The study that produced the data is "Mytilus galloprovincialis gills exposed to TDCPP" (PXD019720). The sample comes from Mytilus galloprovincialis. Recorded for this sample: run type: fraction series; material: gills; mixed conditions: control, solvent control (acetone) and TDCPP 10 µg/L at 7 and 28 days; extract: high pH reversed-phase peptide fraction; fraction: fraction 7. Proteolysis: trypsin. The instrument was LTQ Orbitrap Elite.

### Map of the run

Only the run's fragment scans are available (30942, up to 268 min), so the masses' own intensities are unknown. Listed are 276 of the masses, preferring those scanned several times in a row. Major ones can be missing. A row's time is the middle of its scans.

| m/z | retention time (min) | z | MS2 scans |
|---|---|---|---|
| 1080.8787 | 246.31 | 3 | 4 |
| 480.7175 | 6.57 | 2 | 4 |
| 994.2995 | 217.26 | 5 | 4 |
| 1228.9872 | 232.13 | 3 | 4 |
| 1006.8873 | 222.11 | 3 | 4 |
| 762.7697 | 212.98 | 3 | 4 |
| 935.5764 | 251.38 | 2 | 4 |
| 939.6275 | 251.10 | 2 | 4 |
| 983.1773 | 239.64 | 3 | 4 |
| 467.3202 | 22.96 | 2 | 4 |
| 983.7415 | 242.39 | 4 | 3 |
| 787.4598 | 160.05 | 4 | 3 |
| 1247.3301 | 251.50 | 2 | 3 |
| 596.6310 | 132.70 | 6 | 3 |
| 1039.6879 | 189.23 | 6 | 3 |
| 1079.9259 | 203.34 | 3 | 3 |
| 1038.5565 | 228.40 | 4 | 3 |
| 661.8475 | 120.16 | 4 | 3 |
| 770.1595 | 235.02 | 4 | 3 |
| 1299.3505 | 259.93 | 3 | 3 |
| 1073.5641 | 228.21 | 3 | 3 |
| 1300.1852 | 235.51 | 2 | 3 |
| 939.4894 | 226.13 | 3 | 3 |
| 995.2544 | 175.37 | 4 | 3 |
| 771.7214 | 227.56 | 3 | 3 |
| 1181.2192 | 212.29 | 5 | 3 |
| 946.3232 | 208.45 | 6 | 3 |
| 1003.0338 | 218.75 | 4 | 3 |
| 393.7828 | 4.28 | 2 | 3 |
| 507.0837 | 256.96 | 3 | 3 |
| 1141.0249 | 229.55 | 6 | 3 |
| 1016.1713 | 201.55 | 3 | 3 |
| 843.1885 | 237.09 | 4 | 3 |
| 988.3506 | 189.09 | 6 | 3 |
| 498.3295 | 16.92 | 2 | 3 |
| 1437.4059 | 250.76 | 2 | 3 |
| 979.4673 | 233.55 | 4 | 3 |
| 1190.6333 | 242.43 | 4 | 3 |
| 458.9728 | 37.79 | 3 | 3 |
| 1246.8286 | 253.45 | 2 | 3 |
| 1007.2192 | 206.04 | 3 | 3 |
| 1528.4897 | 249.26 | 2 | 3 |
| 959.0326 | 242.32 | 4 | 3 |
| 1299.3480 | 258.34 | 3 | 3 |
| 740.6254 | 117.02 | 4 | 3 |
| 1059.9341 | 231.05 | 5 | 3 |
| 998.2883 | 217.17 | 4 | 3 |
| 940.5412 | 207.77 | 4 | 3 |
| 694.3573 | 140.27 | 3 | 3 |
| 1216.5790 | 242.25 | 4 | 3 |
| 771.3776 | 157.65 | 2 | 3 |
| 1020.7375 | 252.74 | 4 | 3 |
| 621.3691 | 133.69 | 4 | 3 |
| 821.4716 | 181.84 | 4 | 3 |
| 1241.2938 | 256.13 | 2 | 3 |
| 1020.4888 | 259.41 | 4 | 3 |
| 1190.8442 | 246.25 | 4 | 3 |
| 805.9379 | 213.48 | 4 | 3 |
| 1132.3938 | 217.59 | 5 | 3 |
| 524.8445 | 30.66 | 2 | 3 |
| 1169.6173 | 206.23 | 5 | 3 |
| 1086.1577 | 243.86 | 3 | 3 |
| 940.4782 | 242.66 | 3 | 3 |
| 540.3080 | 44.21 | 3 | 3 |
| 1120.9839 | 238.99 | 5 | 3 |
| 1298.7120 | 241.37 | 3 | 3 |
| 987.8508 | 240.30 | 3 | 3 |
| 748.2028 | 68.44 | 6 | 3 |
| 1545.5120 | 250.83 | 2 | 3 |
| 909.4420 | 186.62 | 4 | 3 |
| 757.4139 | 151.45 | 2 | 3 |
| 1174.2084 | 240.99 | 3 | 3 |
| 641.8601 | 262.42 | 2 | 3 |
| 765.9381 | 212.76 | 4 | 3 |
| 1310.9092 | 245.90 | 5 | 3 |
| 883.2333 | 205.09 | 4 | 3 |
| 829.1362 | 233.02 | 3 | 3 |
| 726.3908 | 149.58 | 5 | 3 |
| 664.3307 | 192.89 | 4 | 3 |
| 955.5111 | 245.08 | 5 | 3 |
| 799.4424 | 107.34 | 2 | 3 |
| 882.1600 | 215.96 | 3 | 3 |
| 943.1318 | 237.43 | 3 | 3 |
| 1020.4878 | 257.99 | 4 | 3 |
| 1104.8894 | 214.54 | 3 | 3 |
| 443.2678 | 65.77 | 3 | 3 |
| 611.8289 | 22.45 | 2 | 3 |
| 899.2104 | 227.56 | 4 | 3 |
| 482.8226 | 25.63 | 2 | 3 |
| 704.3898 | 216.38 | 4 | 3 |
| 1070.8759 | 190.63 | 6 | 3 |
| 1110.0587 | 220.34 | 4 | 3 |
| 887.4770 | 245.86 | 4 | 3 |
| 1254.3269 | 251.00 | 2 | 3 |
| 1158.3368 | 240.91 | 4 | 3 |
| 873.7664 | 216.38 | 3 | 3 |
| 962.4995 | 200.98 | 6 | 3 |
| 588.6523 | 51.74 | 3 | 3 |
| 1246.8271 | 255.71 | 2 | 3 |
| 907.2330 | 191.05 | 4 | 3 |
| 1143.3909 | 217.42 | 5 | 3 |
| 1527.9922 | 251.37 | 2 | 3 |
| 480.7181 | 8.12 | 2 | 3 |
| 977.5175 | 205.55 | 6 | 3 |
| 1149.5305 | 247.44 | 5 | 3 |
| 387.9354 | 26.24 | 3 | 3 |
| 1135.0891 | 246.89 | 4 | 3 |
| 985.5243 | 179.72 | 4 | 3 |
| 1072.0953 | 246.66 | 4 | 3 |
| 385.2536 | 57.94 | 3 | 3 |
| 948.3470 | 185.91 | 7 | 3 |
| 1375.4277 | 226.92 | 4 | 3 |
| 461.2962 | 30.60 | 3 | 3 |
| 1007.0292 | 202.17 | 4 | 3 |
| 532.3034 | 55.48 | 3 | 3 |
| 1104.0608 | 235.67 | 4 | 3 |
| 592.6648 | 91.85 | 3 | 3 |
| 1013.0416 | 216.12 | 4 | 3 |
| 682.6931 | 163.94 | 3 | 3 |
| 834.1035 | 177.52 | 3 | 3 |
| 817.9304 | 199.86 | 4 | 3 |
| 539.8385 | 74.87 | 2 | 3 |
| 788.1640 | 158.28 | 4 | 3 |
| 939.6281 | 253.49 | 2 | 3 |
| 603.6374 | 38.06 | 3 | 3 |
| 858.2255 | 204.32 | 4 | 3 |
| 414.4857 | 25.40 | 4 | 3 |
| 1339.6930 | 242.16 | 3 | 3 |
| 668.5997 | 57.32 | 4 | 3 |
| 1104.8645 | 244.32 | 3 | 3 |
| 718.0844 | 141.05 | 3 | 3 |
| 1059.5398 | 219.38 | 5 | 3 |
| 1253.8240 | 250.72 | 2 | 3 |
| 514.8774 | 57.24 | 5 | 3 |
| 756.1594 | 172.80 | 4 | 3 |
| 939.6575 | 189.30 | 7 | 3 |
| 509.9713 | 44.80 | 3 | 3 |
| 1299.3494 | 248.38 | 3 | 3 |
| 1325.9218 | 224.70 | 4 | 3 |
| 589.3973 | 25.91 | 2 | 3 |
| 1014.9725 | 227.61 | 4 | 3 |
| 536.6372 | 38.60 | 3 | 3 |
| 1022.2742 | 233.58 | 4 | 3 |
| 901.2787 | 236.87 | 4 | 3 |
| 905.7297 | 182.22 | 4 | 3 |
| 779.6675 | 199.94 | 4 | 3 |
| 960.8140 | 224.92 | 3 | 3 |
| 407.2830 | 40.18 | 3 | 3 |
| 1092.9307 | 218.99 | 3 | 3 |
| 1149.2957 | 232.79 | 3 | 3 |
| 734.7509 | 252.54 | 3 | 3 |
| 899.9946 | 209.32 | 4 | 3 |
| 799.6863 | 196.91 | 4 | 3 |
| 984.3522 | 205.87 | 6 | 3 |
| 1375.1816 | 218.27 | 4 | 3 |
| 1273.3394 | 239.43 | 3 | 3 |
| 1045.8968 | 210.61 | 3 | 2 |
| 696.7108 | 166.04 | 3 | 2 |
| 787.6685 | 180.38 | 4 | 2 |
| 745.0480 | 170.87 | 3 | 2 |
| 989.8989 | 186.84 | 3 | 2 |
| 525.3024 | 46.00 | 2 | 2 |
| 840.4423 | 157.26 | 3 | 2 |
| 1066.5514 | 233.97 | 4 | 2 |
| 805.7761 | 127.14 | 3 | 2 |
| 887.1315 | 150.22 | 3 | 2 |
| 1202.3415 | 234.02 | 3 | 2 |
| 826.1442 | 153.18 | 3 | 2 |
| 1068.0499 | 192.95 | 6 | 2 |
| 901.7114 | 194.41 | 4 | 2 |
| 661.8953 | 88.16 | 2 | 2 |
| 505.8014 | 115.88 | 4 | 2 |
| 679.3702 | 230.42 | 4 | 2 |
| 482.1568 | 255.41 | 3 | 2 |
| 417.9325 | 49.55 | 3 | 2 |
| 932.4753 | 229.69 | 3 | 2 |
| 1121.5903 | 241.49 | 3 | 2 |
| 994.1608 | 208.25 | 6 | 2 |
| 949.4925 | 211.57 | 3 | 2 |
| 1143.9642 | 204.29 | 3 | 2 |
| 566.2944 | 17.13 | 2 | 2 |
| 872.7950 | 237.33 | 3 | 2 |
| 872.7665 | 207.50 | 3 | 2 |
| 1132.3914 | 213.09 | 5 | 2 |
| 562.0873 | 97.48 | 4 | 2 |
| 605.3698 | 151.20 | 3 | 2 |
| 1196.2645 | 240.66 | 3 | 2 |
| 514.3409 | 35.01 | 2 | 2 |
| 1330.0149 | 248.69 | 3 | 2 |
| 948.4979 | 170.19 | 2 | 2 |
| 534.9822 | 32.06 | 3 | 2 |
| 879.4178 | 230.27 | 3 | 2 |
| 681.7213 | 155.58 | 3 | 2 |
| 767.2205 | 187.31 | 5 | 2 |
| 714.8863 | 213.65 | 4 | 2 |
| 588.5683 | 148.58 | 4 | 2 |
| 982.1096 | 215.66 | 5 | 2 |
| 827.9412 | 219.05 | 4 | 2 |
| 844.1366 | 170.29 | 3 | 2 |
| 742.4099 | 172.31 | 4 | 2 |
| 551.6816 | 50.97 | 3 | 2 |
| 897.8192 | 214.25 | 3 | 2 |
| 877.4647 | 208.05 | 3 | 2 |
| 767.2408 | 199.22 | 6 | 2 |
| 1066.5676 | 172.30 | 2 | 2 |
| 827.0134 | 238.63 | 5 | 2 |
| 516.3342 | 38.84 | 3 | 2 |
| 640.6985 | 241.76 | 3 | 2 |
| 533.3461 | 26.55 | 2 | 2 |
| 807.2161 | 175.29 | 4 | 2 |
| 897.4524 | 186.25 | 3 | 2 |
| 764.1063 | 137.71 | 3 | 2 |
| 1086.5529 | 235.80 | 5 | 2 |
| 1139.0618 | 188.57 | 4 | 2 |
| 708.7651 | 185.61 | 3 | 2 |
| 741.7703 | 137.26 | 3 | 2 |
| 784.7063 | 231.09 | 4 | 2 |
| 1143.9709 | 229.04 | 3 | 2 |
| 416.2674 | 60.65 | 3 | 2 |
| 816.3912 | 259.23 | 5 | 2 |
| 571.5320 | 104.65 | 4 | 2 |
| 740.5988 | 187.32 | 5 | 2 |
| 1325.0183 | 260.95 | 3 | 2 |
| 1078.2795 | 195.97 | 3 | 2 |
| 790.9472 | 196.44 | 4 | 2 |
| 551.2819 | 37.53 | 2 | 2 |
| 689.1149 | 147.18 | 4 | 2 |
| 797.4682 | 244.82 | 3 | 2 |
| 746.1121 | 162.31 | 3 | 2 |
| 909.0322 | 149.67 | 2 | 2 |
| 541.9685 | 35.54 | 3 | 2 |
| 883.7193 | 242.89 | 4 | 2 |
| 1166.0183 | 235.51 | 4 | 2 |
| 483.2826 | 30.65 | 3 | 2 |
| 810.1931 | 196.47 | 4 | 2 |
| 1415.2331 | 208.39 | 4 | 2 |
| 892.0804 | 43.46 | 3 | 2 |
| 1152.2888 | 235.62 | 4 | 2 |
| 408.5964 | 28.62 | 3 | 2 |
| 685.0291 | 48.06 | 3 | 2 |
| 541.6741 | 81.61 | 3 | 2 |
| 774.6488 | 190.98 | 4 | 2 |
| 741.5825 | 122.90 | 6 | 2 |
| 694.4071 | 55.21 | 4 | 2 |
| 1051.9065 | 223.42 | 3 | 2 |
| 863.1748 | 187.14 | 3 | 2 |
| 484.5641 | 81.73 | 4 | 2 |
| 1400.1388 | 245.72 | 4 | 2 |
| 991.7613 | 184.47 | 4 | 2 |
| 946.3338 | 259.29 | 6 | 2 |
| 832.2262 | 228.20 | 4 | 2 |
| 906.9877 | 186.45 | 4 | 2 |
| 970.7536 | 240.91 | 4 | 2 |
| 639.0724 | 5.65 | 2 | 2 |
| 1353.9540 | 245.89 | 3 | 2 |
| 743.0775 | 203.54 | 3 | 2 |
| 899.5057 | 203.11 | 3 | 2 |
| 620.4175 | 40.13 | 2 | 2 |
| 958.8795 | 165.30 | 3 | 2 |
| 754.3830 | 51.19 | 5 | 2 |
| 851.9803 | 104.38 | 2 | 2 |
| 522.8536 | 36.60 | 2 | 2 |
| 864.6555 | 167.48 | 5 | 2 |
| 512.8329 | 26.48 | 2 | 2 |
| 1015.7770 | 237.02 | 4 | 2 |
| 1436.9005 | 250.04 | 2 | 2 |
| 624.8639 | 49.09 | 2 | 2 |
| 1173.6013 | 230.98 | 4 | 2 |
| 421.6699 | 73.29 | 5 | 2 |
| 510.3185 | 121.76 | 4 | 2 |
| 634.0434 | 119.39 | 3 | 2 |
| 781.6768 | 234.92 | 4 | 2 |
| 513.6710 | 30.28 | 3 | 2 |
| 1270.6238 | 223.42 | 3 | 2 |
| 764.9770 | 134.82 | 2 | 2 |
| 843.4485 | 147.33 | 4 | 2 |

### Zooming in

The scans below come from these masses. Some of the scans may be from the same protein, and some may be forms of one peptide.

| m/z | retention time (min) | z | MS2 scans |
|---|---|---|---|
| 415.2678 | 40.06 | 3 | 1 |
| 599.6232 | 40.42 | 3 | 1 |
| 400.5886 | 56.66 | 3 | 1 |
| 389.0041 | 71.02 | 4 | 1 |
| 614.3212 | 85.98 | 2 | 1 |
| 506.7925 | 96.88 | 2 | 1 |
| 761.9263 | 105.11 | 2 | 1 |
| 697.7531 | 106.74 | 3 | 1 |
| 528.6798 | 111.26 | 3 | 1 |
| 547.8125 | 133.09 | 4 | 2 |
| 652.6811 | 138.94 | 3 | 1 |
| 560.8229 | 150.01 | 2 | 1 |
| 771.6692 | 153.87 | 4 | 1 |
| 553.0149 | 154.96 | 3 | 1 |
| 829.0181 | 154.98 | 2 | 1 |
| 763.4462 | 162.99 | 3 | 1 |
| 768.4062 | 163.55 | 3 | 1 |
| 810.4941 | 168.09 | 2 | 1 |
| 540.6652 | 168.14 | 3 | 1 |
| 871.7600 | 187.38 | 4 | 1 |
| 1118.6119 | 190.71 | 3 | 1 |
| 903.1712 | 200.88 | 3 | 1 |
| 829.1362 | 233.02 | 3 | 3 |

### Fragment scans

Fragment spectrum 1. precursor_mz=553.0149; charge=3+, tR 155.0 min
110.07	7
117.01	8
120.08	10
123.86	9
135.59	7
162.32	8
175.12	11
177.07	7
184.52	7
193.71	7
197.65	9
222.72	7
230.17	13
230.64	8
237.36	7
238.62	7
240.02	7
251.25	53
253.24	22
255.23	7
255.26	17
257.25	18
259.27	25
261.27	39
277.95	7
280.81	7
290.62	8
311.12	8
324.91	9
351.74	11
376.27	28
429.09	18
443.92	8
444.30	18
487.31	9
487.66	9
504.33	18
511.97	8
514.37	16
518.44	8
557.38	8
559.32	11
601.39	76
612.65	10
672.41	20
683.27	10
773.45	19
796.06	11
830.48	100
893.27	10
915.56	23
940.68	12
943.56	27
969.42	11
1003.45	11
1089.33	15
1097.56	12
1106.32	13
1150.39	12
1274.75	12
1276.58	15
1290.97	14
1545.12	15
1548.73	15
Possible sequences:
  [TMT6plex]-TLIDTGLLPQK[TMT6plex] (0.99)
Annotated peaks: 830.48 (b6), 601.39 (y3), 376.27 (y1), 943.56 (b7), 915.56 (a7), 672.41 (b4), 773.45 (b5), 444.30 (b2), 504.33 (y2), 230.17 (tag ion), 487.31 (y2-NH3), 557.38 (b3)

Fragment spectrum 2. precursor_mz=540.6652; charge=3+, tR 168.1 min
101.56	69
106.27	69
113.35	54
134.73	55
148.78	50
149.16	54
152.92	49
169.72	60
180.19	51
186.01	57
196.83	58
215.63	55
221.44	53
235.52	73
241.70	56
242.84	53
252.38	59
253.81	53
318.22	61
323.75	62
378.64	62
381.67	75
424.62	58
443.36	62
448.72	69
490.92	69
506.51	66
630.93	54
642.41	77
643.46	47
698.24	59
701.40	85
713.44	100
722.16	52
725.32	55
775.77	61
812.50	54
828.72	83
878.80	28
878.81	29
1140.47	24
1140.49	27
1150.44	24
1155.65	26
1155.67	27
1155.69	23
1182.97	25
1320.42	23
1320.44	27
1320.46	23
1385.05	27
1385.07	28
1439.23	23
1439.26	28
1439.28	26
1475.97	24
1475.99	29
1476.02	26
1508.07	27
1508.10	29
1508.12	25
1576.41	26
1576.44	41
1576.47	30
Possible sequences:
  [TMT6plex]-AELLGVMSITK[TMT6plex] (0.60)
  other (0.40)
Annotated peaks: 713.44 (b5), 812.50 (b6)

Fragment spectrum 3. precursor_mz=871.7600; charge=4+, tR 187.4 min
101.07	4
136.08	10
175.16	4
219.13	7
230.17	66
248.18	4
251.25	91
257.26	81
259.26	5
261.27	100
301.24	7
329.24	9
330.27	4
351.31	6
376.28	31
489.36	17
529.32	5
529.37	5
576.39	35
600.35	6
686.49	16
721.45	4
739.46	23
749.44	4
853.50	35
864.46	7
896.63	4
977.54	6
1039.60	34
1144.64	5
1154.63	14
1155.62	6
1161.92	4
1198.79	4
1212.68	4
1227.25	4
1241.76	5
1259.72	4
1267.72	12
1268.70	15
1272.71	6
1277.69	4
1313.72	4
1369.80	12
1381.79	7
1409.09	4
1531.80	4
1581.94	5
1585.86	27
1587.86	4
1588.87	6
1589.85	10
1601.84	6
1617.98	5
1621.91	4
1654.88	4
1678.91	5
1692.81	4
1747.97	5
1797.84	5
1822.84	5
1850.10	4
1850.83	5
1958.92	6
Possible sequences:
  [TMT6plex]-VK[TMT6plex]PLSEQEVYDK[TMT6plex]LLDSVNYSLK[TMT6plex] (0.99)
Annotated peaks: 230.17 (tag ion), 576.39 (y3), 853.50 (y5), 1039.60 (y7), 376.28 (y1), 739.46 (y4), 489.36 (y2), 686.49 (b2), 1154.63 (y8), 1267.72 (y9), 1369.80 (b8), 136.08 (imm Y), 329.24 (b1), 301.24 (a1), 749.44 (int(YDK[TMT6plex]L)), 896.63 (b4), 721.45 (y4-H2O), 101.07 (imm Q)

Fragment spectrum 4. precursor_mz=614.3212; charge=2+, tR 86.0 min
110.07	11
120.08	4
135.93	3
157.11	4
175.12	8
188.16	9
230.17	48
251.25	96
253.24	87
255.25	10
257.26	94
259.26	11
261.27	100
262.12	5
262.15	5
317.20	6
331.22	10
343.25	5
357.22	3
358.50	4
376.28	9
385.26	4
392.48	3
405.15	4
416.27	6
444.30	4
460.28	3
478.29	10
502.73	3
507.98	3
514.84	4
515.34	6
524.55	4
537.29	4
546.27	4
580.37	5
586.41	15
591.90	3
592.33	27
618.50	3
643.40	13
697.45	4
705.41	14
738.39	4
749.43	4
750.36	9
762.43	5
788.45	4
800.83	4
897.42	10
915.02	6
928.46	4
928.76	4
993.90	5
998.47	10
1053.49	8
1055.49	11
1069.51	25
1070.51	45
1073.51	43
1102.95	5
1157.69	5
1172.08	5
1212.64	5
Possible sequences:
  [TMT6plex]-TFNITC[Carbamidomethyl]SR (0.90)
Annotated peaks: 230.17 (tag ion), 592.33 (b3), 705.41 (b4), 331.22 (b1), 897.42 (y7), 478.29 (b2), 750.36 (y6), 175.12 (y1), 262.12 (y4(2+)), 262.15 (y2), 405.15 (y3-NH3), 120.08 (imm F), 157.11 (y1-H2O), 788.45 (b5-H2O), 460.28 (b2-H2O)

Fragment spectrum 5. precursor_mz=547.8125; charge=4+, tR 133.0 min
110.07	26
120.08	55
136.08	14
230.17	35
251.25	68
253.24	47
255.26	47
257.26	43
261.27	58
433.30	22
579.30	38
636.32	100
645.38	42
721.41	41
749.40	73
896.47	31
Possible sequences:
  [TMT6plex]-YADGLFHQILRPDGK[TMT6plex] (0.90)
Annotated peaks: 636.32 (b4), 749.40 (b5), 120.08 (imm F), 645.38 (y4), 721.41 (a5), 579.30 (b3), 230.17 (tag ion), 896.47 (b6), 110.07 (imm H), 433.30 (y2), 136.08 (imm Y)

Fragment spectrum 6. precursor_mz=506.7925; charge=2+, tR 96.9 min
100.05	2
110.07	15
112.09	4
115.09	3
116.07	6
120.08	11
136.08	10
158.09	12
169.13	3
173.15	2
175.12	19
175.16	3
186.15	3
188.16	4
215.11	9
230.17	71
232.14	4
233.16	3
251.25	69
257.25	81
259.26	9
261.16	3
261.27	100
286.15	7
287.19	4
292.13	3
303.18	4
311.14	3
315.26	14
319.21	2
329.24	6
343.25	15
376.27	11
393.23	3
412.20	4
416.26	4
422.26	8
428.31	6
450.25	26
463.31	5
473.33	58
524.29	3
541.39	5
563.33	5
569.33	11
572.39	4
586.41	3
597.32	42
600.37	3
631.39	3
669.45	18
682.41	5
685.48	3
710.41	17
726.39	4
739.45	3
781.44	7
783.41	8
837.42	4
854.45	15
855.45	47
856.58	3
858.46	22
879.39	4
Possible sequences:
  [TMT6plex]-GYFLAGR (0.99)
Annotated peaks: 230.17 (tag ion), 597.32 (b3), 450.25 (b2), 175.12 (y1), 710.41 (b4), 158.09 (y1-NH3), 569.33 (a3), 120.08 (imm F), 136.08 (imm Y), 215.11 (y2-NH3), 422.26 (a2), 286.15 (y3-NH3), 781.44 (b5), 563.33 (y5), 682.41 (a4), 112.09 (imm R-NH3), 303.18 (y3), 416.26 (y4), 287.19 (b1), 232.14 (y2), 726.39 (y6)

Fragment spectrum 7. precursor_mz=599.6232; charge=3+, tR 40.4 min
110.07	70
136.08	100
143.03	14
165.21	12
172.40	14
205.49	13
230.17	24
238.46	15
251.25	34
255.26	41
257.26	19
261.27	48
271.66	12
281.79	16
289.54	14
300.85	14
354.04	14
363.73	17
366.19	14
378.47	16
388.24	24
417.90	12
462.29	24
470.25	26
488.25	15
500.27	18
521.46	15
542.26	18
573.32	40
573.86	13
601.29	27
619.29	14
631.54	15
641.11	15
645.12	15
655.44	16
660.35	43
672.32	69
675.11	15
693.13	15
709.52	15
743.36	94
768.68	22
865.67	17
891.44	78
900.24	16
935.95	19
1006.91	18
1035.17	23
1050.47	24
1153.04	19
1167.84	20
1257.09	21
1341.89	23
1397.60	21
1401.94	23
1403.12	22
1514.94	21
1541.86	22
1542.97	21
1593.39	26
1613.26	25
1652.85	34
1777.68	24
Possible sequences:
  [TMT6plex]-SAGQSSSGYAAMSHAR (0.99)
Annotated peaks: 136.08 (imm Y), 743.36 (y7), 891.44 (b8), 110.07 (imm H), 672.32 (y6), 660.35 (b5), 573.32 (b4), 601.29 (y5), 470.25 (y4), 388.24 (b2), 230.17 (tag ion), 1050.47 (y10), 1397.60 (b13-NH3), 366.19 (y3-NH3)

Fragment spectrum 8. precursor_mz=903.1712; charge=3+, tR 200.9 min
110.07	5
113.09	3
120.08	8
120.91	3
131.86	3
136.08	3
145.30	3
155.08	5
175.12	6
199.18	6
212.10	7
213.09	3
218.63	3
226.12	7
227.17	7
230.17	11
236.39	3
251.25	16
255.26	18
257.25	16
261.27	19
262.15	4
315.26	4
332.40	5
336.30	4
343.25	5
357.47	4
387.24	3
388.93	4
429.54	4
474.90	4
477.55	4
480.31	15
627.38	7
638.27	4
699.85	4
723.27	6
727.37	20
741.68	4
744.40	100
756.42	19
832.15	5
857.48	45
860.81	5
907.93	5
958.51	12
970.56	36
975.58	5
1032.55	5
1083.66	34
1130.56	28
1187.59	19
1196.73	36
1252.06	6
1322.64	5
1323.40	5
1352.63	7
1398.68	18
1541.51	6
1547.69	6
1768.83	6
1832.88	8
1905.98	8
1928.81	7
Possible sequences:
  [TMT6plex]-LHFETTGDGPNIILLLPGALGSSR (0.99)
Annotated peaks: 744.40 (y8), 857.48 (b5), 1196.73 (y12), 970.56 (y10), 1083.66 (y11), 1130.56 (b8), 727.37 (y8-NH3), 756.42 (b4), 1187.59 (b9), 1398.68 (b11), 480.31 (b2), 958.51 (b6), 230.17 (tag ion), 120.08 (imm F), 627.38 (b3), 227.17 (int(II)), 226.12 (int(PGA)), 212.10 (int(PN)), 175.12 (y1), 199.18 (int(II-CO)), 1032.55 (y21-NH3(2+)), 343.25 (b1), 155.08 (int(GP)), 110.07 (imm H), 262.15 (y2), 699.85 (b11(2+)), 315.26 (a1)

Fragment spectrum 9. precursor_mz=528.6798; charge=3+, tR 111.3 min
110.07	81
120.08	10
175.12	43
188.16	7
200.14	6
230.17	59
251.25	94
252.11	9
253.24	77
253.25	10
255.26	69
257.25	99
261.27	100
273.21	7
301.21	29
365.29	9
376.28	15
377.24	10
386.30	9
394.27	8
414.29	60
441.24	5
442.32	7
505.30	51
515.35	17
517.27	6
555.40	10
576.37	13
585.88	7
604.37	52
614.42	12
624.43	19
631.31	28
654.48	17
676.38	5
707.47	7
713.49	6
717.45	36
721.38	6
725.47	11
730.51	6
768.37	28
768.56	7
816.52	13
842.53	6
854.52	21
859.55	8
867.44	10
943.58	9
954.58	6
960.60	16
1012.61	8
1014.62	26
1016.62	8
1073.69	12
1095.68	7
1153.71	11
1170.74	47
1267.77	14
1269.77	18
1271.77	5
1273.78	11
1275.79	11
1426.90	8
Possible sequences:
  [TMT6plex]-ALPLTEVVK[TMT6plex]R (0.99)
Annotated peaks: 414.29 (b2), 230.17 (tag ion), 1170.74 (y8), 175.12 (y1), 301.21 (b1), 854.52 (b6), 624.43 (b4), 515.35 (y2-NH3), 960.60 (y6), 614.42 (y3-NH3), 1073.69 (y7), 1153.71 (y8-NH3), 725.47 (b5), 943.58 (y6-NH3), 386.30 (a2), 859.55 (y5), 585.88 (y8(2+)), 273.21 (a1), 707.47 (b5-H2O), 730.51 (y4), 713.49 (y4-NH3), 842.53 (y5-NH3), 441.24 (int(PLTE))

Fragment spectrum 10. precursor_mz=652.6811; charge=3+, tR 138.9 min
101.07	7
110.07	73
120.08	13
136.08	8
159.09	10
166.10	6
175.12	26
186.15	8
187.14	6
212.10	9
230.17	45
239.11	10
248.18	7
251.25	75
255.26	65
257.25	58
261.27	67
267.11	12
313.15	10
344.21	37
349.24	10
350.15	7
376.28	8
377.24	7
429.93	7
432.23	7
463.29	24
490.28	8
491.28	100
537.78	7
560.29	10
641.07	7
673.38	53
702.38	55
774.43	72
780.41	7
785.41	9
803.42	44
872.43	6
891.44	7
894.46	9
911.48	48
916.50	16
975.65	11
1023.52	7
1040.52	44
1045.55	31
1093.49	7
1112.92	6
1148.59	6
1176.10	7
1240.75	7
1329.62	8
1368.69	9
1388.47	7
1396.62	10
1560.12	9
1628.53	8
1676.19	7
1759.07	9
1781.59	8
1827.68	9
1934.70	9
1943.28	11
Possible sequences:
  [TMT6plex]-NFPNTIEHTLQWAR (0.99)
Annotated peaks: 491.28 (b2), 110.07 (imm H), 774.43 (y6), 702.38 (b4), 673.38 (y5), 911.48 (y7), 230.17 (tag ion), 1040.52 (y8), 803.42 (b5), 344.21 (b1), 1045.55 (b7), 175.12 (y1), 463.29 (a2), 916.50 (b6), 120.08 (imm F), 267.11 (int(EH)), 313.15 (int(PNT)), 560.29 (y4), 239.11 (int(HT)), 159.09 (imm W), 212.10 (int(PN)), 1368.69 (y11), 894.46 (y7-NH3), 785.41 (b5-H2O), 101.07 (imm Q), 432.23 (y3)

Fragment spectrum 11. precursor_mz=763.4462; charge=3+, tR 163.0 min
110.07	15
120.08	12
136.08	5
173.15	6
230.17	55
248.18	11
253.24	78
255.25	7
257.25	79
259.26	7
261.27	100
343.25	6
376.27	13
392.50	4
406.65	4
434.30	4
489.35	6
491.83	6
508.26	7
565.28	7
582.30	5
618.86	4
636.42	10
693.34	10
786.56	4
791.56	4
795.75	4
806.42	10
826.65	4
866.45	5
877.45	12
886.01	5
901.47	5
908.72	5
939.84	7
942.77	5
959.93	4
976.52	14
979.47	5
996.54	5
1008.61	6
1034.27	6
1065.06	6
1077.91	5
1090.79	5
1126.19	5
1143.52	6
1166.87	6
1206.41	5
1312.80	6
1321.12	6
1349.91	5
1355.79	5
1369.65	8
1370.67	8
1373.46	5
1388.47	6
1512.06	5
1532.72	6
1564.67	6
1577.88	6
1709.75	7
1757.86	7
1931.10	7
Possible sequences:
  [TMT6plex]-YDGQIAVFGK[TMT6plex]DFIK[TMT6plex] (0.99)
Annotated peaks: 230.17 (tag ion), 976.52 (b7), 376.27 (y1), 877.45 (b6), 120.08 (imm F), 636.42 (y3), 693.34 (b4), 806.42 (b5), 508.26 (b2), 565.28 (b3), 489.35 (y2), 1312.80 (y7), 136.08 (imm Y)

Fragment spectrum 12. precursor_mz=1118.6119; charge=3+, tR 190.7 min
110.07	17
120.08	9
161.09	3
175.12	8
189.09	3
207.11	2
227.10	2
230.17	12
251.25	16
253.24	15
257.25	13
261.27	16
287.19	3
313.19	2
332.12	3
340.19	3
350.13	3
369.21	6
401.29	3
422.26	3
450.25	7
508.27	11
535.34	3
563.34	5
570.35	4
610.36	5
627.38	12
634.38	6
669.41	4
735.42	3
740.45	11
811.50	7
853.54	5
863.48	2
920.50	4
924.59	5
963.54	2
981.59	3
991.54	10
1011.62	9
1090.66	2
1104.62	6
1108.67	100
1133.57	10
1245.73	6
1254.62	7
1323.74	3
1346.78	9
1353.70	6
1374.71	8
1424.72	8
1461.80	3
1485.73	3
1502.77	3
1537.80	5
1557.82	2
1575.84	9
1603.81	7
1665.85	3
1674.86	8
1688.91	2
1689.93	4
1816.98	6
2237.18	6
Possible sequences:
  TSFDSFPDK[TMT6plex]VAIQLNDTHPSLAIPELLR (0.90)
Annotated peaks: 1108.67 (y10), 110.07 (imm H), 627.38 (y5), 230.17 (tag ion), 740.45 (y6), 1346.78 (y12), 1011.62 (y9), 120.08 (imm F), 1575.84 (y14), 1424.72 (b11), 175.12 (y1), 811.50 (y7), 1254.62 (b9), 1353.70 (b10), 1816.98 (y16), 1245.73 (y11), 369.21 (int(PSLA)), 610.36 (y5-NH3), 924.59 (y8), 1537.80 (b12), 853.54 (int(PDK[TMT6plex]VAI)), 669.41 (int(PDK[TMT6plex]V)), 570.35 (int(PDK[TMT6plex])), 401.29 (y3), 350.13 (int(SFD)), 189.09 (b2), 1665.85 (b13), 332.12 (int(SFD-H2O)), 1461.80 (y13), 340.19 (int(IPE)), 161.09 (a2), 227.10 (int(PE)), 1557.82 (y14-H2O), 1688.91 (y15), 313.19 (int(AIQ)), 1090.66 (y10-H2O)

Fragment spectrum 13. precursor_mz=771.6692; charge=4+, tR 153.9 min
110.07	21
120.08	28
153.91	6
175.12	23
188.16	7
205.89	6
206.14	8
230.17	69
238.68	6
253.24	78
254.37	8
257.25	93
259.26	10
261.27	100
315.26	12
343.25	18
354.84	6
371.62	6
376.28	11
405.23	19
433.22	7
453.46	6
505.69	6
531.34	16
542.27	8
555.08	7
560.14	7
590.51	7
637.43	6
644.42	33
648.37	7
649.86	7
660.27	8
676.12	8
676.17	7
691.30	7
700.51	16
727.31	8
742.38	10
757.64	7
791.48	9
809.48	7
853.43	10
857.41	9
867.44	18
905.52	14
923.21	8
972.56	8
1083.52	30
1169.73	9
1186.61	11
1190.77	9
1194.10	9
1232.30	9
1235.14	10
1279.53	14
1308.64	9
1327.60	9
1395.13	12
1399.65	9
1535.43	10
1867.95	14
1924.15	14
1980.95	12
Possible sequences:
  [TMT6plex]-IK[TMT6plex]PPMC[Carbamidomethyl]ITK[TMT6plex]EDTDFSIDVMR (0.90)
Annotated peaks: 230.17 (tag ion), 1083.52 (y9), 120.08 (imm F), 175.12 (y1), 405.23 (y3), 343.25 (b1), 867.44 (y7), 700.51 (b2), 315.26 (a1), 1327.60 (y11)

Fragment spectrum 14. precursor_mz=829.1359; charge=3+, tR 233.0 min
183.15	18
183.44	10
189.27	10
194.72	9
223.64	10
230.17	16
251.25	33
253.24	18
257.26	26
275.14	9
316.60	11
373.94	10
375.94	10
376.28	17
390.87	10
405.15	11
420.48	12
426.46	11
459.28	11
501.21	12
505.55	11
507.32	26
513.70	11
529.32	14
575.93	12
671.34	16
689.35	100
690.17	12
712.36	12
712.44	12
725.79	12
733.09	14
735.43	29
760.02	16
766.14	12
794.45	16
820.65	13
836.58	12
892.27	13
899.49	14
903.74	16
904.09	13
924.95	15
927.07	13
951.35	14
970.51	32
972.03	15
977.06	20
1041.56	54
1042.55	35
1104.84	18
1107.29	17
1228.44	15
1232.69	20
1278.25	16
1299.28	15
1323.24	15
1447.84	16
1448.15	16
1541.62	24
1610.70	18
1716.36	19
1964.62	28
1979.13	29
Possible sequences:
  [TMT6plex]-GELC[Carbamidomethyl]PLAAVIGGIAAQEVMK[TMT6plex] (0.90)
Annotated peaks: 689.35 (b4), 1041.56 (b8), 970.51 (b7), 735.43 (y4), 507.32 (y2), 1232.69 (y10), 376.28 (y1), 230.17 (tag ion), 671.34 (b4-H2O), 899.49 (b6), 529.32 (b3)

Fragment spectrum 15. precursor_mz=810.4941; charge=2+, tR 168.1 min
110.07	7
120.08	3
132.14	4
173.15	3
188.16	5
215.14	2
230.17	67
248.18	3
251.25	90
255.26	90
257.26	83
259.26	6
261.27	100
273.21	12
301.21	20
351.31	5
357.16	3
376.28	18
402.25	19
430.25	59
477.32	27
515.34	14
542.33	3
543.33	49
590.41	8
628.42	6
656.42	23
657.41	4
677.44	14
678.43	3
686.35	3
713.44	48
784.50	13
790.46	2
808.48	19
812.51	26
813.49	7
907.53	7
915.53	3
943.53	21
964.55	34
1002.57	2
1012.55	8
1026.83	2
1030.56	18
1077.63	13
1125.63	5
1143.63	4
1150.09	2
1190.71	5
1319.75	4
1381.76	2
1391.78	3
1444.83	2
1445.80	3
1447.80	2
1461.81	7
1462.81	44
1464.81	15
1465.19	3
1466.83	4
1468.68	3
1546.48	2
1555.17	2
Possible sequences:
  [TMT6plex]-AELLGVMSITK[TMT6plex] (0.99)
Annotated peaks: 230.17 (tag ion), 430.25 (b2), 543.33 (b3), 713.44 (b5), 477.32 (y2), 812.51 (b6), 656.42 (b4), 301.21 (b1), 808.48 (y5), 402.25 (a2), 376.28 (y1), 515.34 (a3), 677.44 (y4), 273.21 (a1), 590.41 (y3), 628.42 (a4)

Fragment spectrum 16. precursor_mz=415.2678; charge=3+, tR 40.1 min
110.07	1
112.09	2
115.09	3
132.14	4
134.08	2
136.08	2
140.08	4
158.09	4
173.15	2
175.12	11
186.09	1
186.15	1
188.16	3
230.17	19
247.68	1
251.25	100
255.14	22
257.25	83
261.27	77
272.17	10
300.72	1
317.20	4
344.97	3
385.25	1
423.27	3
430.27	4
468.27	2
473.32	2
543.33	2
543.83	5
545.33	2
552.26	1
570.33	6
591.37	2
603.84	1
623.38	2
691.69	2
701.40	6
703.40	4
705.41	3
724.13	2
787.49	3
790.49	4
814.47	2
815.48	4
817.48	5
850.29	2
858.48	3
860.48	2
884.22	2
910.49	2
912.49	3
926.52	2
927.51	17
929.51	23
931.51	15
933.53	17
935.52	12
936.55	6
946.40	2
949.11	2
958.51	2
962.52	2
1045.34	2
Possible sequences:
  [TMT6plex]-SK[TMT6plex]GQLPR (0.90)
Annotated peaks: 255.14 (y2-NH3), 230.17 (tag ion), 175.12 (y1), 272.17 (y2), 570.33 (y5), 430.27 (b4(2+)), 158.09 (y1-NH3), 317.20 (b1), 112.09 (imm R-NH3), 385.25 (y3)

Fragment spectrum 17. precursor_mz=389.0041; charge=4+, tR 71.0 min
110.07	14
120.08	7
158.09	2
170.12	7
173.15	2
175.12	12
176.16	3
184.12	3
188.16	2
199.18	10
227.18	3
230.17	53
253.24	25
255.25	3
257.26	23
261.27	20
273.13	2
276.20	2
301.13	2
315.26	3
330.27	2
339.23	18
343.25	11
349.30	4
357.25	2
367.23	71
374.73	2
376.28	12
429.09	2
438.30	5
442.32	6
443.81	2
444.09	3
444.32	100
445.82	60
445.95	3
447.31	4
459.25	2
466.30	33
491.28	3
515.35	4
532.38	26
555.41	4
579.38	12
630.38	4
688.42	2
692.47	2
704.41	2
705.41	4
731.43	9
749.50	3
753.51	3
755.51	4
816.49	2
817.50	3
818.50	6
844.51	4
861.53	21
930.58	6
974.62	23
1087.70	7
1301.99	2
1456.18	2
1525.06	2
Possible sequences:
  [TMT6plex]-HVLIITDK[TMT6plex]R (0.99)
Annotated peaks: 367.23 (b1), 230.17 (tag ion), 466.30 (b2), 532.38 (y2), 974.62 (y6), 861.53 (y5), 339.23 (a1), 110.07 (imm H), 579.38 (b3), 175.12 (y1), 731.43 (y4-NH3), 1087.70 (y7), 438.30 (a2), 630.38 (y3-NH3), 515.35 (y2-NH3), 844.51 (y5-NH3), 184.12 (b1(2+)), 374.73 (y4(2+)), 158.09 (y1-NH3), 692.47 (b4)

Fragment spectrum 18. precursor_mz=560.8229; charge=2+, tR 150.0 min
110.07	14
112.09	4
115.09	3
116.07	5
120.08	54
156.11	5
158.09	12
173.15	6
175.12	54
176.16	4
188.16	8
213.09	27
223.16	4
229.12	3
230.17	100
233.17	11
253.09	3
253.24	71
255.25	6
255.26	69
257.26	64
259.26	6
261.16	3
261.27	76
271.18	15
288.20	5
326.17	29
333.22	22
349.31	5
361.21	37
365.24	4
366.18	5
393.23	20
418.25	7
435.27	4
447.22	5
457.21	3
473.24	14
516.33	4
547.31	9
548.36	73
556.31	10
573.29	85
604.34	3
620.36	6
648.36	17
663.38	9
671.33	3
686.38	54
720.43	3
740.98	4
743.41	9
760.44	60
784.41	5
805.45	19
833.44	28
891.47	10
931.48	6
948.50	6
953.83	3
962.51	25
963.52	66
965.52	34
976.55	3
Possible sequences:
  [TMT6plex]-MPDLFIR (0.99)
Annotated peaks: 230.17 (tag ion), 573.29 (b3), 548.36 (y4), 760.44 (y6), 120.08 (imm F), 175.12 (y1), 686.38 (b4), 361.21 (b1), 326.17 (int(PDL)), 833.44 (b5), 333.22 (a1), 805.45 (a5), 271.18 (y2-NH3), 473.24 (int(PDLF)), 158.09 (y1-NH3), 743.41 (y6-NH3), 663.38 (y5), 418.25 (y3-NH3), 288.20 (y2), 112.09 (imm R-NH3), 435.27 (y3)

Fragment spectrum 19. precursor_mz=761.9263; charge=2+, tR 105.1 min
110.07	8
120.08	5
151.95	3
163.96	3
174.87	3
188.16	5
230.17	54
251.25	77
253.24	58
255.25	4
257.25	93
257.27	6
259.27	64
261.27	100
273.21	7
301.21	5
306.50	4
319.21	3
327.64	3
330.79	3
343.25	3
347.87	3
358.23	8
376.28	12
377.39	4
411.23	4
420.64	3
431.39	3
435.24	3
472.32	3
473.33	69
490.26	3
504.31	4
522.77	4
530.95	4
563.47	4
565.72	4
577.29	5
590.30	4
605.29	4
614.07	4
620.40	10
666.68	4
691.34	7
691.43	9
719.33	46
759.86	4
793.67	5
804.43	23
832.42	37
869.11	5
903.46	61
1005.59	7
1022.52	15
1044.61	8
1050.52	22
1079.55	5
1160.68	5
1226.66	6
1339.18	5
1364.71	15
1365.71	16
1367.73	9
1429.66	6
Possible sequences:
  [TMT6plex]-AGC[Carbamidomethyl]SNIAFPK[TMT6plex] (0.99)
Annotated peaks: 473.33 (y2), 903.46 (b7), 230.17 (tag ion), 719.33 (b5), 832.42 (b6), 804.43 (a6), 1050.52 (b8), 1022.52 (a8), 376.28 (y1), 620.40 (y3), 691.43 (y4), 358.23 (b2), 1005.59 (y7), 273.21 (a1), 691.34 (a5), 577.29 (a4), 301.21 (b1), 120.08 (imm F), 605.29 (b4), 490.26 (a3)

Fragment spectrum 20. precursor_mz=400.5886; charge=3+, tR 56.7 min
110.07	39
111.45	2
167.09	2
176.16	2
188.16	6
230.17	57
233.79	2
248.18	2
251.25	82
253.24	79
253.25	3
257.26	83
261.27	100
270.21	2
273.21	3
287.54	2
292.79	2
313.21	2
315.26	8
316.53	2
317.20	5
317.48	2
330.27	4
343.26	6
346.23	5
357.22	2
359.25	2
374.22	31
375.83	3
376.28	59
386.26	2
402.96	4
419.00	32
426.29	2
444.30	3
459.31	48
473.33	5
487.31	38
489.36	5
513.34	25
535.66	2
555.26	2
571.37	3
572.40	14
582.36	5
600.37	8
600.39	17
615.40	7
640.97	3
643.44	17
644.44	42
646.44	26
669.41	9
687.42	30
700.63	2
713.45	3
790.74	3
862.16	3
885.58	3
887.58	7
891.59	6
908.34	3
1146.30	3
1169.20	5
Possible sequences:
  [TMT6plex]-SGILSHK[TMT6plex] (0.99)
Annotated peaks: 376.28 (y1), 230.17 (tag ion), 459.31 (a3), 110.07 (imm H), 487.31 (b3), 374.22 (b2), 687.42 (b5), 513.34 (y2), 600.39 (b4), 572.40 (a4), 669.41 (b5-H2O), 600.37 (y3), 346.23 (a2), 317.20 (b1), 582.36 (y3-H2O), 713.45 (y4), 359.25 (y1-NH3)

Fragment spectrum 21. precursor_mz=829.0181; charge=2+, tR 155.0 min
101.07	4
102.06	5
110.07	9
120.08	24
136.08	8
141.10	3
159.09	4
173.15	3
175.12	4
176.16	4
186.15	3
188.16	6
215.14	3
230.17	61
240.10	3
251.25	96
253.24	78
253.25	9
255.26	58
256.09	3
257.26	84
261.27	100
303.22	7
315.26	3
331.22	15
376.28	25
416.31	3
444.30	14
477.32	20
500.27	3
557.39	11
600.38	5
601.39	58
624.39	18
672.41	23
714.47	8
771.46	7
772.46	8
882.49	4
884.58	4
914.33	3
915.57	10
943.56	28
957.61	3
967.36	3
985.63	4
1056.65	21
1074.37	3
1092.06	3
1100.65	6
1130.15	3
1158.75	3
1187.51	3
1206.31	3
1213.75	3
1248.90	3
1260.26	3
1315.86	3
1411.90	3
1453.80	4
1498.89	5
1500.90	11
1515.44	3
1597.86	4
The same neutral mass as scan 1, in a different charge state and at about the same time. Shared peaks include scan 1's b2, b3, b4, b7, y1 and y3.
Possible sequences:
  [TMT6plex]-TLIDTGLLPQK[TMT6plex] (0.99)
Annotated peaks: 230.17 (tag ion), 601.39 (y3), 943.56 (b7), 376.28 (y1), 672.41 (b4), 1056.65 (b8), 331.22 (b1), 444.30 (b2), 557.39 (b3), 915.57 (a7), 714.47 (y4), 303.22 (a1), 1100.65 (y8), 884.58 (y6), 985.63 (y7), 101.07 (imm Q), 1213.75 (y9), 416.31 (a2)

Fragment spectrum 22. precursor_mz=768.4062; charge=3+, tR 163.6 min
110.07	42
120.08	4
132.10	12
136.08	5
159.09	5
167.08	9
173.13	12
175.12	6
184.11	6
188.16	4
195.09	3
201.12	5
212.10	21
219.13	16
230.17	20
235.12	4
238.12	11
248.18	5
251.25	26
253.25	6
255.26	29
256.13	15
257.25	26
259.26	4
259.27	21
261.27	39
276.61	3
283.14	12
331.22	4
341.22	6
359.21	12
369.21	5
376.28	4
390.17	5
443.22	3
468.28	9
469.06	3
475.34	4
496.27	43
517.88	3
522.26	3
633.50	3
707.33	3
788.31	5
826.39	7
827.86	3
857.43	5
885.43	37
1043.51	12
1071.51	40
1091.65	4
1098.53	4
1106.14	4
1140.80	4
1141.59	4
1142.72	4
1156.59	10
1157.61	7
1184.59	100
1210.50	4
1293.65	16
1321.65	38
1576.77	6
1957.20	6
Possible sequences:
  [TMT6plex]-EHPYEWLHPSAIPNAISI (0.99)
Annotated peaks: 1184.59 (b7), 496.27 (b2), 110.07 (imm H), 1071.51 (b6), 1321.65 (b8), 885.43 (b5), 212.10 (int(PN)), 230.17 (tag ion), 1293.65 (a8), 219.13 (y2), 256.13 (int(PSA)), 283.14 (int(PNA)), 132.10 (y1), 359.21 (b1), 1043.51 (a6), 238.12 (int(PSA-H2O)), 1156.59 (a7), 468.28 (a2), 826.39 (int(PYEWLH)), 184.11 (int(PN-CO)), 1576.77 (b11), 857.43 (a5), 136.08 (imm Y), 369.21 (int(PSAI)), 159.09 (imm W), 201.12 (y2-H2O), 390.17 (int(PYE)), 331.22 (a1), 235.12 (int(HP)), 443.22 (b5(2+))

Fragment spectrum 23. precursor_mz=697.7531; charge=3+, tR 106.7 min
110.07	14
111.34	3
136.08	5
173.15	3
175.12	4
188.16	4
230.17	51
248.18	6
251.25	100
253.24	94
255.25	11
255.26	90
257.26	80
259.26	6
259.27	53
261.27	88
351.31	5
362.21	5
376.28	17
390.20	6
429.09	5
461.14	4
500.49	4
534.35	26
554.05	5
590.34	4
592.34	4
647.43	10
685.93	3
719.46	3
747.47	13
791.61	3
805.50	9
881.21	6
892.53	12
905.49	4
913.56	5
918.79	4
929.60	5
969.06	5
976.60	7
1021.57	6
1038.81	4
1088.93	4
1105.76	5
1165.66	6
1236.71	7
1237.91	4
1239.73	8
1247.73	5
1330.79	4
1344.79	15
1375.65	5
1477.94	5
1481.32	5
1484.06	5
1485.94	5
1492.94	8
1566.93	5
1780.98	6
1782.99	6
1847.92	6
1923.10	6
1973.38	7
Possible sequences:
  [TMT6plex]-C[Carbamidomethyl]K[TMT6plex]PLLESGTLGTK[TMT6plex] (0.90)
Annotated peaks: 230.17 (tag ion), 534.35 (y3), 376.28 (y1), 1344.79 (y11), 747.47 (b2), 892.53 (y7), 647.43 (y4), 805.50 (y6), 1021.57 (y8), 390.20 (b1), 1247.73 (y10), 362.21 (a1), 719.46 (a2)

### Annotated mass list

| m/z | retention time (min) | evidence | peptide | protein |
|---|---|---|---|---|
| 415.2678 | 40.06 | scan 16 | [TMT6plex]-SK[TMT6plex]GQLPR | E1 ubiquitin-activating enzyme (A0A8B6GA99) |
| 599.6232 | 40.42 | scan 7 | [TMT6plex]-SAGQSSSGYAAMSHAR | Receptor-interacting serine/threonine-protein kinase 1 (A0A8B6D6Q9) |
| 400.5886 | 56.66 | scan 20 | [TMT6plex]-SGILSHK[TMT6plex] | Valacyclovir hydrolase (A0A8B6FH65) |
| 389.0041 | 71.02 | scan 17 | [TMT6plex]-HVLIITDK[TMT6plex]R | Vacuolar protein sorting-associated protein 13A/C (A0A8B6GVV3) |
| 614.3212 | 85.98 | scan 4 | [TMT6plex]-TFNITC[Carbamidomethyl]SR | VWFA domain-containing protein (A0A8B6BZC7) |
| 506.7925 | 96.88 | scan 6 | [TMT6plex]-GYFLAGR | Solute carrier family 5 (Sodium/glucose cotransporter), member 1 (A0A8B6HP98) |
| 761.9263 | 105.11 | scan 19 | [TMT6plex]-AGC[Carbamidomethyl]SNIAFPK[TMT6plex] | Solute carrier family 5 (Sodium/glucose cotransporter), member 1 (A0A8B6HP98) |
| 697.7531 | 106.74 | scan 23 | [TMT6plex]-C[Carbamidomethyl]K[TMT6plex]PLLESGTLGTK[TMT6plex] | E1 ubiquitin-activating enzyme (A0A8B6GA99) |
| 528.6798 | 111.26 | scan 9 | [TMT6plex]-ALPLTEVVK[TMT6plex]R | E1 ubiquitin-activating enzyme (A0A8B6GA99) |
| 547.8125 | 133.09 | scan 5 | [TMT6plex]-YADGLFHQILRPDGK[TMT6plex] | VWFA domain-containing protein (A0A8B6BZC7) |
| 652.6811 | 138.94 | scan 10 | [TMT6plex]-NFPNTIEHTLQWAR | E1 ubiquitin-activating enzyme (A0A8B6GA99) |
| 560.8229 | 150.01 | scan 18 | [TMT6plex]-MPDLFIR | Protein N-terminal asparagine amidohydrolase (A0A8B6FVB4) |
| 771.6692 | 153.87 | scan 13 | [TMT6plex]-IK[TMT6plex]PPMC[Carbamidomethyl]ITK[TMT6plex]EDTDFSIDVMR | Alanine--glyoxylate aminotransferase 2, mitochondrial (A0A8B6E375) |
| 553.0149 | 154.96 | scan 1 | [TMT6plex]-TLIDTGLLPQK[TMT6plex] | Receptor-interacting serine/threonine-protein kinase 1 (A0A8B6D6Q9) |
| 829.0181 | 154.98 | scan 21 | [TMT6plex]-TLIDTGLLPQK[TMT6plex] | Receptor-interacting serine/threonine-protein kinase 1 (A0A8B6D6Q9) |
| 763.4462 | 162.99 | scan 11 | [TMT6plex]-YDGQIAVFGK[TMT6plex]DFIK[TMT6plex] | E1 ubiquitin-activating enzyme (A0A8B6GA99) |
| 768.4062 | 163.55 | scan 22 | [TMT6plex]-EHPYEWLHPSAIPNAISI | Arachidonate 5-lipoxygenase (A0A8B6DH95) |
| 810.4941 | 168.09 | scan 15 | [TMT6plex]-AELLGVMSITK[TMT6plex] | Arachidonate 5-lipoxygenase (A0A8B6DH95) |
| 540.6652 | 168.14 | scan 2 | [TMT6plex]-AELLGVMSITK[TMT6plex] (uncertain) | Arachidonate 5-lipoxygenase (A0A8B6DH95), if the peptide is right |
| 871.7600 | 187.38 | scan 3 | [TMT6plex]-VK[TMT6plex]PLSEQEVYDK[TMT6plex]LLDSVNYSLK[TMT6plex] | UBC core domain-containing protein (A0A8B6EK71) |
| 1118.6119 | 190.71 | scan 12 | TSFDSFPDK[TMT6plex]VAIQLNDTHPSLAIPELLR | Alpha-1,4 glucan phosphorylase (A0A8B6CW94) |
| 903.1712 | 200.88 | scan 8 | [TMT6plex]-LHFETTGDGPNIILLLPGALGSSR | Valacyclovir hydrolase (A0A8B6FH65) |
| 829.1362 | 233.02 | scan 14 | [TMT6plex]-GELC[Carbamidomethyl]PLAAVIGGIAAQEVMK[TMT6plex] | E1 ubiquitin-activating enzyme (A0A8B6GA99) |

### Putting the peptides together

- Scans 1, 7 and 21: 2 peptides of Receptor-interacting serine/threonine-protein kinase 1 (MGAL_10B040088, A0A8B6D6Q9). These scans cover residues 46-56 and 745-760 of its 1051 residues.
- Scans 4 and 5: 2 peptides of VWFA domain-containing protein (MGAL_10B018349, A0A8B6BZC7). These scans cover residues 115-137 of its 1205 residues.
- Scans 6 and 19: 2 peptides of Solute carrier family 5 (Sodium/glucose cotransporter), member 1 (MGAL_10B021352, A0A8B6HP98). These scans cover residues 42-48 and 348-357 of its 653 residues.
- Scans 8 and 20: 2 peptides of Valacyclovir hydrolase (MGAL_10B057129, A0A8B6FH65). These scans cover residues 80-86 and 94-117 of its 336 residues.
- Scans 9, 10, 11, 14, 16 and 23: 6 peptides of E1 ubiquitin-activating enzyme (MGAL_10B049942, A0A8B6GA99). These scans cover residues 322-328, 370-389, 431-444, 571-583, 615-628 and 991-1000 of its 1039 residues.
- Scans 15 and 22: 2 peptides of Arachidonate 5-lipoxygenase (MGAL_10B085277, A0A8B6DH95). These scans cover residues 413-423 and 472-489 of its 489 residues. Scan 2 may belong here too.